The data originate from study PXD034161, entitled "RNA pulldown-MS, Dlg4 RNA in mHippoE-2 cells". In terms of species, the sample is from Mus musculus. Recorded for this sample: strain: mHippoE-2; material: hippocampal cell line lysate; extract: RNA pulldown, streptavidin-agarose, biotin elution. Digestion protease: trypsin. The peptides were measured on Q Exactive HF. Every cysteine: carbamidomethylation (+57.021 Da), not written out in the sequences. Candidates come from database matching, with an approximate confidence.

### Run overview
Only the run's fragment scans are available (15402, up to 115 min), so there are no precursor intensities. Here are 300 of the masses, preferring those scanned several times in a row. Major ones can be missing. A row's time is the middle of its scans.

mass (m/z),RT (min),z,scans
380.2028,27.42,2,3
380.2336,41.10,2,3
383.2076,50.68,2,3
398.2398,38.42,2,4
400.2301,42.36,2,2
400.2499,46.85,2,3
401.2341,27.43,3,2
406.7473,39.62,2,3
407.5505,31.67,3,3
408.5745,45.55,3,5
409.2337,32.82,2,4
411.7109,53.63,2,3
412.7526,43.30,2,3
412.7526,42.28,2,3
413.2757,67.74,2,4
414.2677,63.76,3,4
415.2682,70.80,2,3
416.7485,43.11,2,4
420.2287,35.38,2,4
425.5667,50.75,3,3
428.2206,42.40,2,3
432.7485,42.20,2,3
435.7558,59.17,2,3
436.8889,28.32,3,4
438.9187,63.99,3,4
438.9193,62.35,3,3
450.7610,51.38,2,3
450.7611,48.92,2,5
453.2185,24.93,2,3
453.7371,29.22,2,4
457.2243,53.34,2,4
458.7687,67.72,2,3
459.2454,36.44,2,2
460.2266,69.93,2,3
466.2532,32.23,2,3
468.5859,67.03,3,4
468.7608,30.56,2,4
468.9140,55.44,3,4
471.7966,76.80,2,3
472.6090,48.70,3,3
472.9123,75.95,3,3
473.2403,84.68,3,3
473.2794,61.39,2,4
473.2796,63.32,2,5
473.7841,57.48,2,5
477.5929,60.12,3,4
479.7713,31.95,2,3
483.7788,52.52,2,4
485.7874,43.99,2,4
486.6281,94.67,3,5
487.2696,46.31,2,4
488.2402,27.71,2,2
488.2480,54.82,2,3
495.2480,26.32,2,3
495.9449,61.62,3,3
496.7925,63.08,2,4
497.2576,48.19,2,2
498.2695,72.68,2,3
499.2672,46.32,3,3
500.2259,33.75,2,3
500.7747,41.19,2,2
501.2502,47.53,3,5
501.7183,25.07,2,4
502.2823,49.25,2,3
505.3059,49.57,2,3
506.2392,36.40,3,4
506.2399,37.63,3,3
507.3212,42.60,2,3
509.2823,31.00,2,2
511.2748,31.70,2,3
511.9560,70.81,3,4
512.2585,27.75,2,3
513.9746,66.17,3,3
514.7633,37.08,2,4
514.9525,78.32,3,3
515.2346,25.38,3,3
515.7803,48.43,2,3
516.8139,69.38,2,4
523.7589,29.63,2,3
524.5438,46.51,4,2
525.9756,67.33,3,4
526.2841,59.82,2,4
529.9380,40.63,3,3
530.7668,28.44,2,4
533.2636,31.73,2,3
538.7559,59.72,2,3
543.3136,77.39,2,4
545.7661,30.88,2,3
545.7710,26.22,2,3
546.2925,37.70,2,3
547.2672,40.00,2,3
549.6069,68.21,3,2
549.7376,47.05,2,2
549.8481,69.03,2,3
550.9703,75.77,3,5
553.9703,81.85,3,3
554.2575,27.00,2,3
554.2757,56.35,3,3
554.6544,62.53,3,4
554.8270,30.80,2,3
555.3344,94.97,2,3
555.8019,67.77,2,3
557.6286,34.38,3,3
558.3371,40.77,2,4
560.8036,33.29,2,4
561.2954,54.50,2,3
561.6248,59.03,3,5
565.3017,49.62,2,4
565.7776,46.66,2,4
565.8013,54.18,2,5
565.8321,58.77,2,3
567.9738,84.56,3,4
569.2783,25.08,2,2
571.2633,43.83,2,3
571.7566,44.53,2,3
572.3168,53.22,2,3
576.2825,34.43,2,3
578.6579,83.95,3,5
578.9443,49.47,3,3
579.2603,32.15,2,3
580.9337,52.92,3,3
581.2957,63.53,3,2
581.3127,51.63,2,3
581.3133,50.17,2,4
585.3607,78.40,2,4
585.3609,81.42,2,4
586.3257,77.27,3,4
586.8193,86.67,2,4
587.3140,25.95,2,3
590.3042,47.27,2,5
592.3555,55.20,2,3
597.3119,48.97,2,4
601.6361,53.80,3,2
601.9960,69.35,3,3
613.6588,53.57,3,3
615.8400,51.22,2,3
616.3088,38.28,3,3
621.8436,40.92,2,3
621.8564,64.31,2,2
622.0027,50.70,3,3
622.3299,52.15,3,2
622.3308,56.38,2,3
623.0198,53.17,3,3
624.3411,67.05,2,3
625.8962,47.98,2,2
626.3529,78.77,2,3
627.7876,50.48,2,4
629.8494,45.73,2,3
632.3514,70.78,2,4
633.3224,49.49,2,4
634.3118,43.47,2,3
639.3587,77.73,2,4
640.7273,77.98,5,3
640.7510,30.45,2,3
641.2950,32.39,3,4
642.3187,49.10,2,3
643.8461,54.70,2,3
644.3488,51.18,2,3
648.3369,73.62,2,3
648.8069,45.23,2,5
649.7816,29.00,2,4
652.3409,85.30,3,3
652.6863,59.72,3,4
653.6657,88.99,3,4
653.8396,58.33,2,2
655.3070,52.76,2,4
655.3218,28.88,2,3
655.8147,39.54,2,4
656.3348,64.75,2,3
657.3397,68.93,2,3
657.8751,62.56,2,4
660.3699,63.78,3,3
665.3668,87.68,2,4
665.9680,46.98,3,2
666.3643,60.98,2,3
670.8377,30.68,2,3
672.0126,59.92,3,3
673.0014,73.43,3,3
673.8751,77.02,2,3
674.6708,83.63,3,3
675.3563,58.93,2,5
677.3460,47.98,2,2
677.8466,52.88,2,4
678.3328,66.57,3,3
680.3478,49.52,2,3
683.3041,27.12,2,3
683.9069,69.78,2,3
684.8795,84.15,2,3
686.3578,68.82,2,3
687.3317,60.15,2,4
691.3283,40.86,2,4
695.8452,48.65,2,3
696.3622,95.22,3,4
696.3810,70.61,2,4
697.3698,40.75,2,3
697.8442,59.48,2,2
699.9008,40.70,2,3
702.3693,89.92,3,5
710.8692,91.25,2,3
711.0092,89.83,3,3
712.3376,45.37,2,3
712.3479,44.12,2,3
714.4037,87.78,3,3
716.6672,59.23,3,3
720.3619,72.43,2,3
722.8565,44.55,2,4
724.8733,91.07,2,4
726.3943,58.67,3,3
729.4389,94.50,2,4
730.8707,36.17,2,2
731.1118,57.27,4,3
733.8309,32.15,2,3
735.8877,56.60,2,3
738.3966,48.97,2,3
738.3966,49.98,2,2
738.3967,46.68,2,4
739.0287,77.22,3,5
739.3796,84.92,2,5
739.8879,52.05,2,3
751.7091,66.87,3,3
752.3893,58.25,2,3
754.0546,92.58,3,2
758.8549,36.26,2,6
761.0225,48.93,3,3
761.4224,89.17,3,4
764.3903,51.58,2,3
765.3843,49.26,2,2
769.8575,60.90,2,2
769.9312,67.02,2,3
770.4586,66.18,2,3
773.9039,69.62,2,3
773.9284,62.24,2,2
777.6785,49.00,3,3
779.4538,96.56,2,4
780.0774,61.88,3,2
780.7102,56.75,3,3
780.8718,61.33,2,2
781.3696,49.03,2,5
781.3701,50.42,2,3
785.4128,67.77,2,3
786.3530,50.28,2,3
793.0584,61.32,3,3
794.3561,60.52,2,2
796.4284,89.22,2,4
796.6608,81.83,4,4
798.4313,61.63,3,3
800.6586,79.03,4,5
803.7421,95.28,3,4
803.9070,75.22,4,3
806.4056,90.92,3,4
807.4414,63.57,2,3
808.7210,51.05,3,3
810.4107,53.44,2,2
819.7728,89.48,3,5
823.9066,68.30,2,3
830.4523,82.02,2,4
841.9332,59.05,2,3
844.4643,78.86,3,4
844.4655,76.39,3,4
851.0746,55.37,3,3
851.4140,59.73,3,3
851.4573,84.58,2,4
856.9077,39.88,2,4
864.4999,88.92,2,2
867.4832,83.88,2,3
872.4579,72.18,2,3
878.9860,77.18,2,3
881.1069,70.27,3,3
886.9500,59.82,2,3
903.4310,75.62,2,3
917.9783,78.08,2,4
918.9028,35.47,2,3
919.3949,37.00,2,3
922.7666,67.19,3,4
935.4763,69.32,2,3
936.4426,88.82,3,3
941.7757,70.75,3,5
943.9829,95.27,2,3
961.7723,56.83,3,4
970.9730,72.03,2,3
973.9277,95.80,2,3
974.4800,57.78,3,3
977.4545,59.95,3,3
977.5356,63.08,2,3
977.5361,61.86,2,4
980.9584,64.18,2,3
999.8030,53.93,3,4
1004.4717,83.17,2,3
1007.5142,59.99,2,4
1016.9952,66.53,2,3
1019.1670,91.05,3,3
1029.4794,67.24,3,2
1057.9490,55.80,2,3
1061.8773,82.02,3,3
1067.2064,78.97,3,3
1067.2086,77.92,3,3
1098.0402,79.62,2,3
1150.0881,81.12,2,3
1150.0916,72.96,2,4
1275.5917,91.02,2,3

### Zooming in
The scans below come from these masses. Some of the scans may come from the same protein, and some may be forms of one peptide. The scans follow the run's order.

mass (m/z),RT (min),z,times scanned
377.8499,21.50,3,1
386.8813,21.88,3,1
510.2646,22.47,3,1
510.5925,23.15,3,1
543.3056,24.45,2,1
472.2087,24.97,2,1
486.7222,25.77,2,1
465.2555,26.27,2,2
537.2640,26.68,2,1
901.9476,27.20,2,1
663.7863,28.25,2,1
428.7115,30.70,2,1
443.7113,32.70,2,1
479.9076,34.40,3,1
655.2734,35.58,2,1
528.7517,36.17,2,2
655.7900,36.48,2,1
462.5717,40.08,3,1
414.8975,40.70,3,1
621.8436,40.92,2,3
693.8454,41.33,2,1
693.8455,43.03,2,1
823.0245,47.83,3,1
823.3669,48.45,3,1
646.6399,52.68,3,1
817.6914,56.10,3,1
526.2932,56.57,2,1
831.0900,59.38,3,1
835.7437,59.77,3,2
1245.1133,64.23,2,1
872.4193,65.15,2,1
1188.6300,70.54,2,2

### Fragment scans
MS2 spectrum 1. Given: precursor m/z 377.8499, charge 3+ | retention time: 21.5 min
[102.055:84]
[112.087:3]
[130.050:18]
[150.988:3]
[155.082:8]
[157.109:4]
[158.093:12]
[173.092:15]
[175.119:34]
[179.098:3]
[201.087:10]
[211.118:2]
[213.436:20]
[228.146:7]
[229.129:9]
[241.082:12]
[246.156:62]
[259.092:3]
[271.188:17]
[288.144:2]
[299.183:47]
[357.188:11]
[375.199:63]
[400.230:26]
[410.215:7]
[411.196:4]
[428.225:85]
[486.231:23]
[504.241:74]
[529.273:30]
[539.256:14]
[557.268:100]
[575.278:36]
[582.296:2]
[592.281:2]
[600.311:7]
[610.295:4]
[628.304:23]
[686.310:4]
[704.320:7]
Proposed peptides:
  RAAEEAEEAR | confident
Peak annotations: 175.119 -> y1, 246.156 -> y2, 375.199 -> y3, 504.241 -> y4, 575.278 -> y5, 288.144 -> y5++, 704.320 -> y6, 228.146 -> b2, 299.183 -> b3, 428.225 -> b4, 557.268 -> b5, 628.304 -> b6, 157.109 -> y1-H2O, 158.093 -> y1-NH3, 229.129 -> y2-NH3, 357.188 -> y3-H2O, 179.098 -> y3-H2O++, 486.231 -> y4-H2O, 686.310 -> y6-H2O, 211.118 -> b2-NH3, 410.215 -> b4-H2O, 411.196 -> b4-NH3, 539.256 -> b5-H2O, 610.295 -> b6-H2O, 271.188 -> a3, 400.230 -> a4, 529.273 -> a5, 600.311 -> a6, 173.092 -> int. AE-CO, 201.087 -> int. AE, 241.082 -> int. EE-H2O, 259.092 -> int. EE, 102.055 -> imm. E, 112.087 -> imm. R-NH3

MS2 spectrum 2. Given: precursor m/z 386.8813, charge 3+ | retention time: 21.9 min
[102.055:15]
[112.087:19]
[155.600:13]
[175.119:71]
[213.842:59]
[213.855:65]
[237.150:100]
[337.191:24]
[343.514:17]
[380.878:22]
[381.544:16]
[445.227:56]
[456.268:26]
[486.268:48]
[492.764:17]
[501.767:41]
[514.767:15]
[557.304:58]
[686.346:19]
Proposed peptides:
  LRSEAEAARR | confident
Peak annotations: 175.119 -> y1, 237.150 -> y4++, 337.191 -> y6++, 445.227 -> y8++, 486.268 -> b4, 557.304 -> b5, 686.346 -> b6, 492.764 -> b9++, 456.268 -> y4-NH3, 514.767 -> y9-NH3++, 380.878 -> p-H2O+++, 102.055 -> imm. E, 112.087 -> imm. R-NH3

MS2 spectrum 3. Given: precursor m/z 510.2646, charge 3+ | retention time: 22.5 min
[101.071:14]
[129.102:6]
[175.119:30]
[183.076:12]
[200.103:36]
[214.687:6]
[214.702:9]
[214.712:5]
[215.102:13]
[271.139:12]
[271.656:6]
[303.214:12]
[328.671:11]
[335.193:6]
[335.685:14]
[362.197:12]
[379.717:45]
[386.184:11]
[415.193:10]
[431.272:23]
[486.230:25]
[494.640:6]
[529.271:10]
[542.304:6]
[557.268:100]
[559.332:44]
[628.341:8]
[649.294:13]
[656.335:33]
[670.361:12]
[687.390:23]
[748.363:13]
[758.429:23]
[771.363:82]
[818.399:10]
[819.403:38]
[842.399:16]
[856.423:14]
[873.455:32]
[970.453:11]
Proposed peptides:
  REEAAVDAQQQKR | confident
Peak annotations: 175.119 -> y1, 303.214 -> y2, 431.272 -> y3, 559.332 -> y4, 687.390 -> y5, 758.429 -> y6, 379.717 -> y6++, 873.455 -> y7, 415.193 -> b3, 486.230 -> b4, 557.268 -> b5, 656.335 -> b6, 328.671 -> b6++, 771.363 -> b7, 386.184 -> b7++, 842.399 -> b8, 970.453 -> b9, 542.304 -> y4-NH3, 271.656 -> y4-NH3++, 670.361 -> y5-NH3, 335.685 -> y5-NH3++, 856.423 -> y7-NH3, 529.271 -> a5, 628.341 -> a6, 200.103 -> int. AQ, 215.102 -> int. VD, 101.071 -> imm. Q

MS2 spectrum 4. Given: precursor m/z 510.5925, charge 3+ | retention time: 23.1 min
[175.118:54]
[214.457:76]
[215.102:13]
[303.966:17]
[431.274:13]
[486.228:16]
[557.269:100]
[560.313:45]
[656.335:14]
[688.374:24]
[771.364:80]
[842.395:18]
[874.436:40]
Relative to scan 3, this peptide measures about 0.98 Da heavier. Recurring here: scan 3's b4, b5, b6, b7, b8, y1 and y3. Moved by the same mass: that scan's y4 to 560.313, y5 to 688.374, y7 to 874.436.
Proposed peptides:
  REEAAVDAQQ(deam)QKR | likely
  REEAAVDAQQQ(deam)KR | unlikely
The peaks do not settle the modification site.
Peak annotations for the first candidate: 175.118 -> y1, 431.274 -> y3, 560.313 -> y4, 688.374 -> y5, 874.436 -> y7, 486.228 -> b4, 557.269 -> b5, 656.335 -> b6, 771.364 -> b7, 842.395 -> b8, 215.102 -> int. VD

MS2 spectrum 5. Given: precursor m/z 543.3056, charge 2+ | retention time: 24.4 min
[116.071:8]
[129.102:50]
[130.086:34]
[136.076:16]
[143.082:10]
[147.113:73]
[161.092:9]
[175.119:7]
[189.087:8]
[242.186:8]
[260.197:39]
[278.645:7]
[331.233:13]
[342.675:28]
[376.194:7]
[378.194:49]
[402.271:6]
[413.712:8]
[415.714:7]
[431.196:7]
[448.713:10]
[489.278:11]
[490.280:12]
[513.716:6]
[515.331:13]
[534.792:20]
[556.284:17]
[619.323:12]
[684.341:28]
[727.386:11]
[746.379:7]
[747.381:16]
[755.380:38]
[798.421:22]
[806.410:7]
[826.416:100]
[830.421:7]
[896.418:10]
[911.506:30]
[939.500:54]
Proposed peptides:
  RAQAEQAALK | confident
Peak annotations: 147.113 -> y1, 260.197 -> y2, 331.233 -> y3, 402.271 -> y4, 556.284 -> b5, 278.645 -> b5++, 684.341 -> b6, 342.675 -> b6++, 755.380 -> b7, 378.194 -> b7++, 826.416 -> b8, 413.712 -> b8++, 939.500 -> b9, 129.102 -> y1-H2O, 130.086 -> y1-NH3, 242.186 -> y2-H2O, 727.386 -> a7, 798.421 -> a8, 911.506 -> a9, 534.792 -> p-NH3++, 143.082 -> int. AA

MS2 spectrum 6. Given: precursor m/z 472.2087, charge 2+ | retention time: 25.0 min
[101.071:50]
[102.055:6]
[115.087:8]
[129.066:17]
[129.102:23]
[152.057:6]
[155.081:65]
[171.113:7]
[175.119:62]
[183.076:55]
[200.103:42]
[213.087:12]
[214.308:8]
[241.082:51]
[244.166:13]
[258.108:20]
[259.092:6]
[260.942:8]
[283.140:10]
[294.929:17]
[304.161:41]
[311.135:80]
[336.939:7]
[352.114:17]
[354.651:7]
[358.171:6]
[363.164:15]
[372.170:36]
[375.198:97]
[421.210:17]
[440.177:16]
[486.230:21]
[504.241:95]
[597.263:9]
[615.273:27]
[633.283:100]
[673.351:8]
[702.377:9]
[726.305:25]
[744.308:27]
Proposed peptides:
  (pyro)-QAQEEAER | confident
Peak annotations: 175.119 -> y1, 304.161 -> y2, 375.198 -> y3, 504.241 -> y4, 633.283 -> y5, 183.076 -> b2, 311.135 -> b3, 440.177 -> b4, 358.171 -> y3-NH3, 486.230 -> y4-H2O, 615.273 -> y5-H2O, 744.308 -> y6-NH3, 372.170 -> y6-H2O++, 155.081 -> a2, 283.140 -> a3, 200.103 -> int. AQ, 241.082 -> int. EE-H2O, 258.108 -> int. QE, 259.092 -> int. EE, 101.071 -> imm. Q, 102.055 -> imm. E

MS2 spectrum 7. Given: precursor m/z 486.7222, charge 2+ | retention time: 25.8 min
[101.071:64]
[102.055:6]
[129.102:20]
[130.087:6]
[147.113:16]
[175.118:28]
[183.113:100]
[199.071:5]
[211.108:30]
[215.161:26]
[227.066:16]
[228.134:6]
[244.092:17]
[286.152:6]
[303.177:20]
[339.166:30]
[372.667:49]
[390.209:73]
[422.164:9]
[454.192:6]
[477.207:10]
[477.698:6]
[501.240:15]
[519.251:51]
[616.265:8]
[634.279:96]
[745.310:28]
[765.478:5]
Proposed peptides:
  (pyro)-QVQDESQR | confident
Peak annotations: 175.118 -> y1, 303.177 -> y2, 390.209 -> y3, 519.251 -> y4, 634.279 -> y5, 211.108 -> b2, 339.166 -> b3, 454.192 -> b4, 286.152 -> y2-NH3, 501.240 -> y4-H2O, 616.265 -> y5-H2O, 745.310 -> y6-NH3, 372.667 -> y6-H2O++, 183.113 -> a2, 228.134 -> int. VQ, 244.092 -> int. QD, 101.071 -> imm. Q, 102.055 -> imm. E

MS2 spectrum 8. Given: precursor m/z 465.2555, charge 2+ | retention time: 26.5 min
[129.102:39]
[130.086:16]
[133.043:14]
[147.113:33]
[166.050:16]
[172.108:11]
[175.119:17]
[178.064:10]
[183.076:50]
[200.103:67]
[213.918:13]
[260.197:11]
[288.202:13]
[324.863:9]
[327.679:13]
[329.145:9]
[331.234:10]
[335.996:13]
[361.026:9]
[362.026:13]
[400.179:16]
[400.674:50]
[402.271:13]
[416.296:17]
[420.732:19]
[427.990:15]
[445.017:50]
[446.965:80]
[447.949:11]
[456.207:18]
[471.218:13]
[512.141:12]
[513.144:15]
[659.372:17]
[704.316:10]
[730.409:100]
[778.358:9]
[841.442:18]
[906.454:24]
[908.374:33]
Compared with scan 5, this peptide measures about 156.10 Da lighter. The peaks in common include that scan's y1, y2, y3 and y4. Shifted by that mass: scan 5's b5 to 400.179 (b4 here).
Proposed peptides:
  AQAEQAALK | confident
Peak annotations: 147.113 -> y1, 260.197 -> y2, 331.234 -> y3, 402.271 -> y4, 659.372 -> y6, 730.409 -> y7, 200.103 -> b2, 400.179 -> b4, 129.102 -> y1-H2O, 130.086 -> y1-NH3, 841.442 -> y8-NH3, 420.732 -> y8-H2O++, 183.076 -> b2-NH3, 172.108 -> a2, 329.145 -> int. QAE

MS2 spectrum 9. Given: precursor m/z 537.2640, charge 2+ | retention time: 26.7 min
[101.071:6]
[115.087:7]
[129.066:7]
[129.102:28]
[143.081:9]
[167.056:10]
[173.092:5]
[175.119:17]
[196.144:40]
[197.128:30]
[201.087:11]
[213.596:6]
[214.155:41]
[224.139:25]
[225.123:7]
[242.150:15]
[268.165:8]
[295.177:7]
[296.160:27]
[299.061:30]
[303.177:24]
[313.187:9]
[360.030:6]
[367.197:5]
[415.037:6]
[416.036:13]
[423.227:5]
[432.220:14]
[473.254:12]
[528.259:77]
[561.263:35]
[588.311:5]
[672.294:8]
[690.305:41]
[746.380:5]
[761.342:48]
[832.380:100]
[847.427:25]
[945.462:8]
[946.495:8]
Proposed peptides:
  QLAAEEEQR | confident
Peak annotations: 175.119 -> y1, 303.177 -> y2, 432.220 -> y3, 561.263 -> y4, 690.305 -> y5, 761.342 -> y6, 832.380 -> y7, 945.462 -> y8, 242.150 -> b2, 313.187 -> b3, 672.294 -> y5-H2O, 224.139 -> b2-H2O, 225.123 -> b2-NH3, 295.177 -> b3-H2O, 296.160 -> b3-NH3, 367.197 -> b4-NH3, 101.071 -> a1, 214.155 -> a2, 528.259 -> p-H2O++, 115.087 -> int. AA-CO, 143.081 -> int. AA, 173.092 -> int. AE-CO, 201.087 -> int. AE
Likely also present: KVTGTLDANR (2+), giving 588.311 -> y5, 746.380 -> y7, 847.427 -> y8, 946.495 -> y9

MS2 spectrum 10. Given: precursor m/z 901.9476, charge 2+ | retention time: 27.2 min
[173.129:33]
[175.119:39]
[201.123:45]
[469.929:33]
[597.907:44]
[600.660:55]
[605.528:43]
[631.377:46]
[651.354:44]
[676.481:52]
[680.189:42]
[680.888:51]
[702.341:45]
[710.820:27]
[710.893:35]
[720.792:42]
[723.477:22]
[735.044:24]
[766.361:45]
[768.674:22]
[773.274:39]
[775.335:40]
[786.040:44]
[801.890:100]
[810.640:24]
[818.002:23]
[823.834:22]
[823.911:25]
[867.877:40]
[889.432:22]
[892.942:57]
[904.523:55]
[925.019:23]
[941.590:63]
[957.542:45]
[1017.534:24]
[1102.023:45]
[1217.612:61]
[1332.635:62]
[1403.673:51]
Proposed peptides:
  SLAQADAEKQKEEAER | confident
Peak annotations: 175.119 -> y1, 889.432 -> y7, 1017.534 -> y8, 1217.612 -> y10, 1332.635 -> y11, 1403.673 -> y12, 702.341 -> y12++, 766.361 -> y13++, 801.890 -> y14++, 201.123 -> b2, 173.129 -> a2, 892.942 -> p-H2O++

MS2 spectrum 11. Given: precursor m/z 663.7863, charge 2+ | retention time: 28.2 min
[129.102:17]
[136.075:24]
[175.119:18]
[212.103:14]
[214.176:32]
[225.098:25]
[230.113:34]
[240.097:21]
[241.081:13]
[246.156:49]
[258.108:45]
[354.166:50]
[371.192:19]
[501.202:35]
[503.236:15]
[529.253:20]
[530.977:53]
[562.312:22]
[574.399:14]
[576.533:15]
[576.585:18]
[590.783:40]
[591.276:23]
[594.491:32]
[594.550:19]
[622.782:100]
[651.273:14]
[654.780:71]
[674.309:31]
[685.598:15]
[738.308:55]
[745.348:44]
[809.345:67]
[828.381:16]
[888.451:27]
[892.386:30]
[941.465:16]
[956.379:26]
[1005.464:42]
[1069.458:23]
Proposed peptides:
  QELM(ox)ASM(ox)EEAR | confident
Peak annotations: 175.119 -> y1, 246.156 -> y2, 651.273 -> y5, 738.308 -> y6, 809.345 -> y7, 956.379 -> y8, 1069.458 -> y9, 258.108 -> b2, 371.192 -> b3, 674.309 -> y6-CH4SO, 745.348 -> y7-CH4SO, 892.386 -> y8-CH4SO, 1005.464 -> y9-CH4SO, 240.097 -> b2-H2O, 241.081 -> b2-NH3, 354.166 -> b3-NH3, 501.202 -> b4-NH3, 230.113 -> a2, 654.780 -> p-H2O++

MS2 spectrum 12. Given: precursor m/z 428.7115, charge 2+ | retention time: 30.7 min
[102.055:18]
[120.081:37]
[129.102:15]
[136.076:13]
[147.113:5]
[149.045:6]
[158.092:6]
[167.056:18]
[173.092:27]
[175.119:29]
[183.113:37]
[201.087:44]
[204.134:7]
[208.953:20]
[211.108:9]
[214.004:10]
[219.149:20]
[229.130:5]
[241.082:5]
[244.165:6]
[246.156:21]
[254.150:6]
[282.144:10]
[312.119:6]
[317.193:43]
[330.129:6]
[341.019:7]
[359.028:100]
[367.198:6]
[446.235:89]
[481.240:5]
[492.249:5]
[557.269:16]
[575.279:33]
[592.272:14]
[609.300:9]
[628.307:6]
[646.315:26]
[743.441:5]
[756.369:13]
Proposed peptides:
  (pyro)-QVAEEAAR | confident
Peak annotations: 175.119 -> y1, 246.156 -> y2, 317.193 -> y3, 446.235 -> y4, 575.279 -> y5, 646.315 -> y6, 211.108 -> b2, 282.144 -> b3, 158.092 -> y1-NH3, 229.130 -> y2-NH3, 557.269 -> y5-H2O, 628.307 -> y6-H2O, 183.113 -> a2, 254.150 -> a3, 173.092 -> int. AE-CO, 201.087 -> int. AE, 312.119 -> int. AEE-H2O, 330.129 -> int. AEE, 102.055 -> imm. E

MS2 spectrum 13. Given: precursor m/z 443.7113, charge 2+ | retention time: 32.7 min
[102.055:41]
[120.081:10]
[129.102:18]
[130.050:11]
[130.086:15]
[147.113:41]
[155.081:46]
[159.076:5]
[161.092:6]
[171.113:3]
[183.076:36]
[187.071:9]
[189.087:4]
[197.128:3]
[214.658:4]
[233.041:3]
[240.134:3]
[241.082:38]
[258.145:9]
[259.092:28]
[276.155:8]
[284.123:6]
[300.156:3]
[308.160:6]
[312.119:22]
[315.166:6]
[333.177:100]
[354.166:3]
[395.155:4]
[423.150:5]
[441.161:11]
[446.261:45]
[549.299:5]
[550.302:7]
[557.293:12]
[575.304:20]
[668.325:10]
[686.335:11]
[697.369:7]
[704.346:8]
Proposed peptides:
  (pyro)-QAEEIGEK | confident
Peak annotations: 147.113 -> y1, 276.155 -> y2, 333.177 -> y3, 446.261 -> y4, 575.304 -> y5, 704.346 -> y6, 183.076 -> b2, 312.119 -> b3, 441.161 -> b4, 129.102 -> y1-H2O, 130.086 -> y1-NH3, 258.145 -> y2-H2O, 315.166 -> y3-H2O, 557.293 -> y5-H2O, 686.335 -> y6-H2O, 423.150 -> b4-H2O, 155.081 -> a2, 284.123 -> a3, 159.076 -> int. GE-CO, 171.113 -> int. IG, 187.071 -> int. GE, 241.082 -> int. EE-H2O, 259.092 -> int. EE, 300.156 -> int. EIG, 102.055 -> imm. E

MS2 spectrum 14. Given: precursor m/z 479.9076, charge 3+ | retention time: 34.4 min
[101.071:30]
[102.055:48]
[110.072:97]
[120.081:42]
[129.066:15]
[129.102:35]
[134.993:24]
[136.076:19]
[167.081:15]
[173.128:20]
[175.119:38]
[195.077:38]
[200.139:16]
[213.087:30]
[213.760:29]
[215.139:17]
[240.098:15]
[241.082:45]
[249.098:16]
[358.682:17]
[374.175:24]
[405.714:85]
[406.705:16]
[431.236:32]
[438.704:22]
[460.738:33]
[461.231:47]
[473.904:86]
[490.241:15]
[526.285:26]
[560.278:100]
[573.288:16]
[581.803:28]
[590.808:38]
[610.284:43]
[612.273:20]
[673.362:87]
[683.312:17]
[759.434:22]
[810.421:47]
Proposed peptides:
  QEELQHLEQQR | confident
Peak annotations: 175.119 -> y1, 431.236 -> y3, 560.278 -> y4, 673.362 -> y5, 810.421 -> y6, 405.714 -> y6++, 526.285 -> y8++, 590.808 -> y9++, 460.738 -> y7-H2O++, 461.231 -> y7-NH3++, 581.803 -> y9-H2O++, 240.098 -> b2-H2O, 241.082 -> b2-NH3, 610.284 -> b5-H2O, 374.175 -> b6-H2O++, 101.071 -> a1, 473.904 -> p-H2O+++, 102.055 -> imm. E, 110.072 -> imm. H

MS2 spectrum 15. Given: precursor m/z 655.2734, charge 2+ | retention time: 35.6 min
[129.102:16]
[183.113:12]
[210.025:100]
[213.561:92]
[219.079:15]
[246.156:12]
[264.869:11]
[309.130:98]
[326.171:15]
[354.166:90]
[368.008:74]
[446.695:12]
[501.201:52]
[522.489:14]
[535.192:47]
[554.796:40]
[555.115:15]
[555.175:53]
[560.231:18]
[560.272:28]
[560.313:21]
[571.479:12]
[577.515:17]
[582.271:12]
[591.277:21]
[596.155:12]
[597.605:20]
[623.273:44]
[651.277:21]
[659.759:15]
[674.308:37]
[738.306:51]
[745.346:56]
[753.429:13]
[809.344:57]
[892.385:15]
Compared with scan 11, the neutral mass is about 17.03 Da lighter. Shared peaks include that scan's y2, y5, y6 and y7. Moved by the same mass: scan 11's b3 to 354.166.
Proposed peptides:
  (pyro)-QELM(ox)ASM(ox)EEAR | confident
Peak annotations: 246.156 -> y2, 651.277 -> y5, 738.306 -> y6, 809.344 -> y7, 354.166 -> b3, 501.201 -> b4, 674.308 -> y6-CH4SO, 745.346 -> y7-CH4SO, 892.385 -> y8-CH4SO, 326.171 -> a3, 623.273 -> p-CH4SO++

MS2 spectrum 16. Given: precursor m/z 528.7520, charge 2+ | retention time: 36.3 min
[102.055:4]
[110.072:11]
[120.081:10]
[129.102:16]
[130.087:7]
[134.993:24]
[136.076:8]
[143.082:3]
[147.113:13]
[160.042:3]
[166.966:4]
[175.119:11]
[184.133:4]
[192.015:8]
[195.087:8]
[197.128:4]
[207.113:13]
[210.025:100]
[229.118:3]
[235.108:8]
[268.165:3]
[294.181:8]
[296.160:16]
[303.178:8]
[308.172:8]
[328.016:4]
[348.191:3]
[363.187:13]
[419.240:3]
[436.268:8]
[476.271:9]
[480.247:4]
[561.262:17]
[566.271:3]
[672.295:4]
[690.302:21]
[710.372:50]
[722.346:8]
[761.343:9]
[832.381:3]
Relative to scan 9, the neutral mass is about 17.02 Da lighter. Shared peaks include scan 9's y1, y2, y4, y5, y6 and y7. Moved by the same mass: that scan's b3 to 296.160.
Proposed peptides:
  (pyro)-QLAAEEEQR | confident
Peak annotations: 175.119 -> y1, 303.178 -> y2, 561.262 -> y4, 690.302 -> y5, 761.343 -> y6, 832.381 -> y7, 296.160 -> b3, 672.295 -> y5-H2O, 207.113 -> b2-H2O, 197.128 -> a2, 268.165 -> a3, 102.055 -> imm. E

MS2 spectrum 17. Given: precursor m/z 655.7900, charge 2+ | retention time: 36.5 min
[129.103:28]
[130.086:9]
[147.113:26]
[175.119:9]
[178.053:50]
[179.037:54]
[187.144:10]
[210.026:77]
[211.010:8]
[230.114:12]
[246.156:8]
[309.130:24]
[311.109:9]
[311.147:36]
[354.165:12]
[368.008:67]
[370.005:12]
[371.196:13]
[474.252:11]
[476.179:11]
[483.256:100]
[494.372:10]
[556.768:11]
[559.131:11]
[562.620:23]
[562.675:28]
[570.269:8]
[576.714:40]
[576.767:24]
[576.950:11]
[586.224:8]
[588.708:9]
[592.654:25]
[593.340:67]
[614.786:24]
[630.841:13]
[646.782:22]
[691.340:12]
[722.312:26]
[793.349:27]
Against scan 11, the neutral mass is about 15.99 Da lighter. Recurring here: that scan's b3, y1 and y2. Moved by the same mass: that scan's y6 to 722.312, y7 to 793.349.
Proposed peptides:
  QELM(ox)ASMEEAR | probable
Peak annotations: 175.119 -> y1, 246.156 -> y2, 722.312 -> y6, 793.349 -> y7, 371.196 -> b3, 354.165 -> b3-NH3, 230.114 -> a2, 646.782 -> p-H2O++

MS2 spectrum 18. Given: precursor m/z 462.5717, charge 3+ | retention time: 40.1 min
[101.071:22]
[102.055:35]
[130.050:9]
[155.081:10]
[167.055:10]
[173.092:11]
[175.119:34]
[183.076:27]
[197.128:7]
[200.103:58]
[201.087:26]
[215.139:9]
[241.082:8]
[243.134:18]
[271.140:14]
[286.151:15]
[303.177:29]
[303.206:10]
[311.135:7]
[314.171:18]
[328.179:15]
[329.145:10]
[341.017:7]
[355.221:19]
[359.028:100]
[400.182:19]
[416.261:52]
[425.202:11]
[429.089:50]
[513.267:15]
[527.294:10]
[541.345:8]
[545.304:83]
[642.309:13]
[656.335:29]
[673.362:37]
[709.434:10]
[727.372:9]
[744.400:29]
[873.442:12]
Proposed peptides:
  AQAELEAQELQR | confident
Peak annotations: 175.119 -> y1, 303.177 -> y2, 416.261 -> y3, 545.304 -> y4, 673.362 -> y5, 744.400 -> y6, 873.442 -> y7, 200.103 -> b2, 271.140 -> b3, 400.182 -> b4, 513.267 -> b5, 642.309 -> b6, 286.151 -> y2-NH3, 527.294 -> y4-H2O, 656.335 -> y5-NH3, 328.179 -> y5-H2O++, 727.372 -> y6-NH3, 183.076 -> b2-NH3, 173.092 -> int. AE-CO, 201.087 -> int. AE, 215.139 -> int. EL-CO, 243.134 -> int. EL, 311.135 -> int. QAE-H2O, 314.171 -> int. AEL, 329.145 -> int. QAE, 101.071 -> imm. Q, 102.055 -> imm. E

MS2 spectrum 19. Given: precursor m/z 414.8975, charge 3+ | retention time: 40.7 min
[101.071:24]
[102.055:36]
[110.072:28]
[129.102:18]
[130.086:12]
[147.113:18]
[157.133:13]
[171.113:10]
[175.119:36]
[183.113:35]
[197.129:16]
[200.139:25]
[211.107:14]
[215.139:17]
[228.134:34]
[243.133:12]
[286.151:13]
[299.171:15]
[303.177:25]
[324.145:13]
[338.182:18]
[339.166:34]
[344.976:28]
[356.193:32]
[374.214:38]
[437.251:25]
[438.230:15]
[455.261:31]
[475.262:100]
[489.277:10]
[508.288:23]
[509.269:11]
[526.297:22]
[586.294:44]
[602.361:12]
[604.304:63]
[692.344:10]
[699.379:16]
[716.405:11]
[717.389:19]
Proposed peptides:
  QVQVALETAQR | confident
Peak annotations: 175.119 -> y1, 303.177 -> y2, 374.214 -> y3, 475.262 -> y4, 604.304 -> y5, 717.389 -> y6, 228.134 -> b2, 356.193 -> b3, 455.261 -> b4, 526.297 -> b5, 286.151 -> y2-NH3, 586.294 -> y5-H2O, 699.379 -> y6-H2O, 211.107 -> b2-NH3, 338.182 -> b3-H2O, 339.166 -> b3-NH3, 437.251 -> b4-H2O, 438.230 -> b4-NH3, 509.269 -> b5-NH3, 101.071 -> a1, 200.139 -> a2, 171.113 -> int. VA, 215.139 -> int. LE-CO, 243.133 -> int. LE, 299.171 -> int. QVA, 102.055 -> imm. E

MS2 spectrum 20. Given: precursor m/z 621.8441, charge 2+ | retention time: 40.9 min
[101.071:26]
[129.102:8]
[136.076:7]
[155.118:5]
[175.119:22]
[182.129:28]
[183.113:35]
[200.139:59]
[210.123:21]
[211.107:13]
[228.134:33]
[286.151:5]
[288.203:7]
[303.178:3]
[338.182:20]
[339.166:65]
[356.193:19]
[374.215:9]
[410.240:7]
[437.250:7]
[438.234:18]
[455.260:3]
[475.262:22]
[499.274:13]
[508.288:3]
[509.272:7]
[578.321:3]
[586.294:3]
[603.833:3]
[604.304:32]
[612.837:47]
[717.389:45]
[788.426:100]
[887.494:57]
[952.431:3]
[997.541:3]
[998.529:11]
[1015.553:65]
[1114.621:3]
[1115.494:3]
Same neutral mass as scan 19, in a different charge state and at about the same time. The peaks in common include that scan's b3, b4, y1, y2, y3, y4, y5 and y6.
Proposed peptides:
  QVQVALETAQR | confident
Peak annotations: 175.119 -> y1, 303.178 -> y2, 374.215 -> y3, 475.262 -> y4, 604.304 -> y5, 717.389 -> y6, 788.426 -> y7, 887.494 -> y8, 1015.553 -> y9, 1114.621 -> y10, 228.134 -> b2, 356.193 -> b3, 455.260 -> b4, 286.151 -> y2-NH3, 586.294 -> y5-H2O, 997.541 -> y9-H2O, 998.529 -> y9-NH3, 499.274 -> y9-H2O++, 210.123 -> b2-H2O, 211.107 -> b2-NH3, 338.182 -> b3-H2O, 339.166 -> b3-NH3, 437.250 -> b4-H2O, 438.234 -> b4-NH3, 509.272 -> b5-NH3, 101.071 -> a1, 200.139 -> a2, 612.837 -> p-H2O++

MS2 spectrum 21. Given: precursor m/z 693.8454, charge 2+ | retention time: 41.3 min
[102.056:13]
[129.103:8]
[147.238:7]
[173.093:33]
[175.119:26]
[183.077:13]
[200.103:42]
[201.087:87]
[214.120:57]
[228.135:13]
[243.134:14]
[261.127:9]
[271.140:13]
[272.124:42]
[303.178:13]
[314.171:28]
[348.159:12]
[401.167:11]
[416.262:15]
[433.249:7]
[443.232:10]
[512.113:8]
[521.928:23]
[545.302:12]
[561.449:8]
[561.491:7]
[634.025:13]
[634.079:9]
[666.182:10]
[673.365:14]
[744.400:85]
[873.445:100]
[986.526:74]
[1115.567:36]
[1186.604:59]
Relative to scan 18, this peptide measures about 0.98 Da heavier. Shared peaks include that scan's y1, y2, y3, y4, y5, y6 and y7. Shifted by that mass: that scan's b2 to 201.087, b3 to 272.124, b4 to 401.167.
Proposed peptides:
  AQ(deam)AELEAQELQR | probable
Peak annotations: 175.119 -> y1, 303.178 -> y2, 416.262 -> y3, 545.302 -> y4, 673.365 -> y5, 744.400 -> y6, 873.445 -> y7, 986.526 -> y8, 1115.567 -> y9, 1186.604 -> y10, 201.087 -> b2, 272.124 -> b3, 401.167 -> b4, 183.077 -> b2-H2O, 173.093 -> a2, 200.103 -> int. AQ, 243.134 -> int. EL, 314.171 -> int. AEL, 102.056 -> imm. E

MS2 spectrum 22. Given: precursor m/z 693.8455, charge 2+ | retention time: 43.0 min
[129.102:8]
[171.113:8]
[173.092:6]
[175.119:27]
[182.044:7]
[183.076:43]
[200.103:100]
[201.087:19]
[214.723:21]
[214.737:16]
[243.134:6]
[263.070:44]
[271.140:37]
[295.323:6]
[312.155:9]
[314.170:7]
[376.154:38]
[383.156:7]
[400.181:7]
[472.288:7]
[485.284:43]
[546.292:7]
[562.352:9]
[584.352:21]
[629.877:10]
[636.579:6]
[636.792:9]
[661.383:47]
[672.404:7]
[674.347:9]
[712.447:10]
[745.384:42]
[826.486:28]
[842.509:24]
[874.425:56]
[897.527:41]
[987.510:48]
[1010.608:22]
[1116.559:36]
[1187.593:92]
Against scan 18, the neutral mass is about 0.98 Da heavier. Recurring here: scan 18's b2, b3, b4 and y1. Moved by the same mass: that scan's y4 to 546.292, y5 to 674.347, y6 to 745.384, y7 to 874.425.
Proposed peptides:
  AQAELEAQELQ(deam)R | probable
  AQAELEAQ(deam)ELQR | unlikely
The peaks do not settle the modification site.
Peak annotations for the first candidate: 175.119 -> y1, 546.292 -> y4, 674.347 -> y5, 745.384 -> y6, 874.425 -> y7, 987.510 -> y8, 1116.559 -> y9, 1187.593 -> y10, 200.103 -> b2, 271.140 -> b3, 400.181 -> b4, 183.076 -> b2-NH3, 383.156 -> b4-NH3, 173.092 -> int. AE-CO, 201.087 -> int. AE, 243.134 -> int. EL, 314.170 -> int. AEL

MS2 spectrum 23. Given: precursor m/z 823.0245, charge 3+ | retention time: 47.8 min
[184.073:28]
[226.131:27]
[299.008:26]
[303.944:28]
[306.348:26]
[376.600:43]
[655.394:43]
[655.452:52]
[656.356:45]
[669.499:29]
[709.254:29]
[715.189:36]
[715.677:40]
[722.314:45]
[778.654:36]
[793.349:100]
Proposed peptides:
  (pyro)-QQQQM(ox)EQEKQELM(ox)ASMEEAR | possible
Peak annotations: 722.314 -> y6, 793.349 -> y7

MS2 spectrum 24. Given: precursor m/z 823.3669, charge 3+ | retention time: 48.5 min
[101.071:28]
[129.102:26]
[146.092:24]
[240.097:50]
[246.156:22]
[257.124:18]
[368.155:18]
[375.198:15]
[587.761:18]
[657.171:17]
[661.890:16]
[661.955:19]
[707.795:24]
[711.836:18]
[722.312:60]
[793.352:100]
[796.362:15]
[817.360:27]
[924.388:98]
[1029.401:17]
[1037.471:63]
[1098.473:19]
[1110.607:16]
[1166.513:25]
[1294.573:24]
Compared with scan 17, this peptide measures about 1157.51 Da heavier. The peaks in common include that scan's y2, y6 and y7.
Proposed peptides:
  QQQQM(ox)EQEKQELMASMEEAR | confident
Peak annotations: 246.156 -> y2, 375.198 -> y3, 722.312 -> y6, 793.352 -> y7, 924.388 -> y8, 1037.471 -> y9, 1166.513 -> y10, 1294.573 -> y11, 711.836 -> y12++, 257.124 -> b2, 587.761 -> b9++, 240.097 -> b2-NH3, 368.155 -> b3-NH3, 1029.401 -> b8-NH3, 707.795 -> b11-NH3++, 101.071 -> a1, 817.360 -> p-H2O+++

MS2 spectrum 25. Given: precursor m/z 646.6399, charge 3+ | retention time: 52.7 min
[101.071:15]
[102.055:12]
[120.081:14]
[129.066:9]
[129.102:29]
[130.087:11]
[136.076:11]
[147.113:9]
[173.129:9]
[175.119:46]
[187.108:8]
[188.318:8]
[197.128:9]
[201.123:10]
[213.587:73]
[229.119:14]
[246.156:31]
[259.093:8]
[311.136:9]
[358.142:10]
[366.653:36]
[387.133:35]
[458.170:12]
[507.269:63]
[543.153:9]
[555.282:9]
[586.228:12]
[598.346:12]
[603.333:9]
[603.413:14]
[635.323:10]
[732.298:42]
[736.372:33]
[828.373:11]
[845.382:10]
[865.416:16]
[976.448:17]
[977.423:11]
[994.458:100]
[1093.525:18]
Proposed peptides:
  EQM(ox)AQQLVEETQGFQR | confident
Peak annotations: 175.119 -> y1, 507.269 -> y4, 635.323 -> y5, 736.372 -> y6, 865.416 -> y7, 994.458 -> y8, 1093.525 -> y9, 732.298 -> b6, 845.382 -> b7, 976.448 -> y8-H2O, 977.423 -> y8-NH3, 387.133 -> b3-H2O, 458.170 -> b4-H2O, 586.228 -> b5-H2O, 102.055 -> a1, 201.123 -> int. VE-CO, 229.119 -> int. VE, 259.093 -> int. EE, 101.071 -> imm. Q, 120.081 -> imm. F

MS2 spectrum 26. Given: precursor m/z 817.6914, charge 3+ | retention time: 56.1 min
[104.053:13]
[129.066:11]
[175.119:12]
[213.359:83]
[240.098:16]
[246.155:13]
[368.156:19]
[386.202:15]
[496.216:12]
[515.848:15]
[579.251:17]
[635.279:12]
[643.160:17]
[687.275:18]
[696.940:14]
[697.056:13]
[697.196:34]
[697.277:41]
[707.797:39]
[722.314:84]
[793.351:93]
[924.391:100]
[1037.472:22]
Against scan 24, the neutral mass is about 17.03 Da lighter. The peaks in common include scan 24's y2, y6, y7, y8 and y9. Moved by the same mass, divided by the ion's charge: that scan's b2 to 240.098, b9++ to 579.251.
Proposed peptides:
  (pyro)-QQQQM(ox)EQEKQELMASMEEAR | confident
Peak annotations: 175.119 -> y1, 246.155 -> y2, 635.279 -> y5, 722.314 -> y6, 793.351 -> y7, 924.391 -> y8, 1037.472 -> y9, 240.098 -> b2, 368.156 -> b3, 496.216 -> b4, 579.251 -> b9++, 707.797 -> b11++, 386.202 -> int. QEK, 104.053 -> imm. M

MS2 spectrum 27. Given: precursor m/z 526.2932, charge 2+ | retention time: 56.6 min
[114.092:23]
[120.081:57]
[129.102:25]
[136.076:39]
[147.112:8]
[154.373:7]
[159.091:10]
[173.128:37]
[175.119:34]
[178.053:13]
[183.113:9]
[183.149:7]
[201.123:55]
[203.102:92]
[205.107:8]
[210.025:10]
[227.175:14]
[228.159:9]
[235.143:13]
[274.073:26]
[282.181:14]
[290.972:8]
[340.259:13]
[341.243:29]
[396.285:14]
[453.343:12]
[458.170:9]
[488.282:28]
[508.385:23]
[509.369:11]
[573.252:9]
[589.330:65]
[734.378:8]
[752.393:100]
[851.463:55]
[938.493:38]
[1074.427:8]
Proposed peptides:
  LSVYTALQ(deam)R | probable
Peak annotations: 175.119 -> y1, 488.282 -> y4, 589.330 -> y5, 752.393 -> y6, 851.463 -> y7, 938.493 -> y8, 201.123 -> b2, 734.378 -> y6-H2O, 183.113 -> b2-H2O, 282.181 -> b3-H2O, 173.128 -> a2, 136.076 -> imm. Y

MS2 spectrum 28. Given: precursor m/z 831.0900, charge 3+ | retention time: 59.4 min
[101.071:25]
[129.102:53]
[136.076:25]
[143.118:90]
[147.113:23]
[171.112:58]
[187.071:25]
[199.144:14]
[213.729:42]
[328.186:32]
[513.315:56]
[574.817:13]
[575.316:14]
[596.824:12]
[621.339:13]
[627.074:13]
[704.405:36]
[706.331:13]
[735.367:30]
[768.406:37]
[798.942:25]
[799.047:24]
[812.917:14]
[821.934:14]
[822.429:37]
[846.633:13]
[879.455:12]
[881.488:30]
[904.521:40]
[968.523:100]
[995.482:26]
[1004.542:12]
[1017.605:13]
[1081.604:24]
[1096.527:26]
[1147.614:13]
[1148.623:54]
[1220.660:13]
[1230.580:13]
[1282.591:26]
Proposed peptides:
  AVTGYKDPYTGEQISLFQAM(ox)KK | confident
Peak annotations: 147.113 -> y1, 621.339 -> y5, 768.406 -> y6, 881.488 -> y7, 968.523 -> y8, 1081.604 -> y9, 171.112 -> b2, 735.367 -> b7, 995.482 -> b9, 1096.527 -> b10, 1282.591 -> b12, 129.102 -> y1-H2O, 704.405 -> y6-CH4SO, 904.521 -> y8-CH4SO, 1017.605 -> y9-CH4SO, 596.824 -> y10-NH3++, 143.118 -> a2, 187.071 -> int. GE, 101.071 -> imm. Q, 136.076 -> imm. Y

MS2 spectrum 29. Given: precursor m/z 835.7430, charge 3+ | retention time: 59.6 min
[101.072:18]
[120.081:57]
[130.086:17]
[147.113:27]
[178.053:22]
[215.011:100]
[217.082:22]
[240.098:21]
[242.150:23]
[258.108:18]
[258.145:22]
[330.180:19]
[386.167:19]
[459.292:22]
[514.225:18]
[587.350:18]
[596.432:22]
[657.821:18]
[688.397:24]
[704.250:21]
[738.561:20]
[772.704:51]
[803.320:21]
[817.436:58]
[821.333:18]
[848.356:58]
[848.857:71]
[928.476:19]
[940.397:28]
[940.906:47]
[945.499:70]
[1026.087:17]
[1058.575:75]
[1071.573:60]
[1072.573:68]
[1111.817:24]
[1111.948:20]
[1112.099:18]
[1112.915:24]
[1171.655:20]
Proposed peptides:
  SEEM(ox)QTVQQEQILQETQALQK | confident
Peak annotations: 147.113 -> y1, 459.292 -> y4, 587.350 -> y5, 688.397 -> y6, 817.436 -> y7, 945.499 -> y8, 1058.575 -> y9, 1171.655 -> y10, 217.082 -> b2, 821.333 -> b7, 130.086 -> y1-NH3, 258.145 -> y2-NH3, 928.476 -> y8-NH3, 704.250 -> b6-H2O, 803.320 -> b7-H2O, 386.167 -> int. QQE, 514.225 -> int. QQEQ, 101.072 -> imm. Q

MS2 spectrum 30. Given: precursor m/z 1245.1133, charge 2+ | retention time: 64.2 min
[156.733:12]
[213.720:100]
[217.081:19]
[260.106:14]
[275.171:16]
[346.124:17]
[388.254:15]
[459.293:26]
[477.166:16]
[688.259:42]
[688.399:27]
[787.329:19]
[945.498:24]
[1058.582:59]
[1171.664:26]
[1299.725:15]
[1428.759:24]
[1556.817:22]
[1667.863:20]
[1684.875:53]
Relative to scan 29, this peptide measures about 16.00 Da lighter. Shared peaks include that scan's b2, y4, y6, y8, y9 and y10.
Proposed peptides:
  SEEMQTVQQEQILQETQALQK | confident
Peak annotations: 275.171 -> y2, 388.254 -> y3, 459.293 -> y4, 688.399 -> y6, 945.498 -> y8, 1058.582 -> y9, 1171.664 -> y10, 1299.725 -> y11, 1428.759 -> y12, 1556.817 -> y13, 1684.875 -> y14, 217.081 -> b2, 346.124 -> b3, 477.166 -> b4, 1667.863 -> y14-NH3, 688.259 -> b6-H2O, 787.329 -> b7-H2O, 260.106 -> int. MQ

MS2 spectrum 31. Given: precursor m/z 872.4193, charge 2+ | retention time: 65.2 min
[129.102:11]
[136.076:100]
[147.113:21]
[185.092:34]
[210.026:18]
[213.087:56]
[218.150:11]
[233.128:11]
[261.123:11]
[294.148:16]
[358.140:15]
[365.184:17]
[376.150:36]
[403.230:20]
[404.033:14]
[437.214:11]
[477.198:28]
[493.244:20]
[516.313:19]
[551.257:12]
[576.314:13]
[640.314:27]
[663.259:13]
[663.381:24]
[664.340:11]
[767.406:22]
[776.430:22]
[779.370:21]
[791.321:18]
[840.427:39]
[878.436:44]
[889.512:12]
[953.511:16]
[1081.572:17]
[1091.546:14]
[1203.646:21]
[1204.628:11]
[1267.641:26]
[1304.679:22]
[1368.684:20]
Proposed peptides:
  DPYTGEQISLFQAM(ox)K | confident
Peak annotations: 147.113 -> y1, 294.148 -> y2, 365.184 -> y3, 493.244 -> y4, 640.314 -> y5, 840.427 -> y7, 953.511 -> y8, 1081.572 -> y9, 1267.641 -> y11, 1368.684 -> y12, 213.087 -> b2, 376.150 -> b3, 477.198 -> b4, 663.259 -> b6, 791.321 -> b7, 129.102 -> y1-H2O, 576.314 -> y5-CH4SO, 776.430 -> y7-CH4SO, 889.512 -> y8-CH4SO, 1304.679 -> y12-CH4SO, 358.140 -> b3-H2O, 185.092 -> a2, 233.128 -> int. PY-CO, 261.123 -> int. PY, 136.076 -> imm. Y

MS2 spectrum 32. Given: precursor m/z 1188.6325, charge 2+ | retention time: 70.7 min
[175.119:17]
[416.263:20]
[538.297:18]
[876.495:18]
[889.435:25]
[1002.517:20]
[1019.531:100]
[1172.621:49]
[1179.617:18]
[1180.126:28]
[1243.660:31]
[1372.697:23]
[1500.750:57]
Proposed peptides:
  (pyro)-QKVPAQQLQEAGILSQEELQR | probable
Peak annotations: 175.119 -> y1, 416.263 -> y3, 889.435 -> y7, 1002.517 -> y8, 1172.621 -> y10, 1243.660 -> y11, 1372.697 -> y12, 1500.750 -> y13, 1019.531 -> y18++, 876.495 -> b8, 1179.617 -> p-H2O++, 1180.126 -> p-NH3++, 538.297 -> int. PAQQL

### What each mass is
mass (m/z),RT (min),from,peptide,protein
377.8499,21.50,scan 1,RAAEEAEEAR,Plec
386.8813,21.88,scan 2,LRSEAEAARR,Plec
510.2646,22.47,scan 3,REEAAVDAQQQKR,Plec
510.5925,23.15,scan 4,REEAAVDAQQ(deam)QKR (site uncertain),Plec
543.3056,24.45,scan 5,RAQAEQAALK,Plec
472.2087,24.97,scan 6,(pyro)-QAQEEAER,Plec
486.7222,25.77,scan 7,(pyro)-QVQDESQR,Plec
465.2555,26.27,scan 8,AQAEQAALK,Plec
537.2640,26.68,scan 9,QLAAEEEQR,Plec
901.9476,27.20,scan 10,SLAQADAEKQKEEAER,Plec
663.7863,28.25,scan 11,QELM(ox)ASM(ox)EEAR,Plec
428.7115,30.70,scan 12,(pyro)-QVAEEAAR,Plec
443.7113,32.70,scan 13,(pyro)-QAEEIGEK,Plec
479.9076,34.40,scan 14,QEELQHLEQQR,Plec
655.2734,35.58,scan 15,(pyro)-QELM(ox)ASM(ox)EEAR,Plec
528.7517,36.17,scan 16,(pyro)-QLAAEEEQR,Plec
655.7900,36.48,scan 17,QELM(ox)ASMEEAR,Plec
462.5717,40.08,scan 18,AQAELEAQELQR,Plec
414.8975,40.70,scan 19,QVQVALETAQR,Plec
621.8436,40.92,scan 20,QVQVALETAQR,Plec
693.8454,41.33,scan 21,AQ(deam)AELEAQELQR,Plec
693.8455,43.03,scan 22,AQAELEAQELQ(deam)R (site uncertain),Plec
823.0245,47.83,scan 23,(pyro)-QQQQM(ox)EQEKQELM(ox)ASMEEAR (uncertain),"Plec, if the peptide is right"
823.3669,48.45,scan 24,QQQQM(ox)EQEKQELMASMEEAR,Plec
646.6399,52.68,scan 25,EQM(ox)AQQLVEETQGFQR,Plec
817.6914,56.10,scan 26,(pyro)-QQQQM(ox)EQEKQELMASMEEAR,Plec
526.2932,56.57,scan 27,LSVYTALQ(deam)R,Plec
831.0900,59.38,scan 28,AVTGYKDPYTGEQISLFQAM(ox)KK,Plec
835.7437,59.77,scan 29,SEEM(ox)QTVQQEQILQETQALQK,Plec
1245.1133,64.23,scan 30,SEEMQTVQQEQILQETQALQK,Plec
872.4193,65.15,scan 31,DPYTGEQISLFQAM(ox)K,Plec
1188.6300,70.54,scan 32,(pyro)-QKVPAQQLQEAGILSQEELQR,Plec

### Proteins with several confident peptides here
- Scans 1, 2, 3, 4, 5, 6, 7, 8, 9, 10, 11, 12, 13, 14, 15, 16, 17, 18, 19, 20, 21, 22, 24, 25, 26, 27, 28, 29, 30, 31 and 32: 22 peptides of Plectin (Plec, Q9QXS1). These scans cover residues 1529-1540, 1549-1561, 1636-1643, 1647-1654, 1707-1717, 1801-1816, 2119-2127, 2224-2242, 2294-2303, 2420-2427, 2496-2511, 2554-2561, 2618-2638, 2682-2701, 2715-2725, 2795-2815, 2854-2862 and 2917-2938 of its 4691 residues. Scan 23 may belong here too.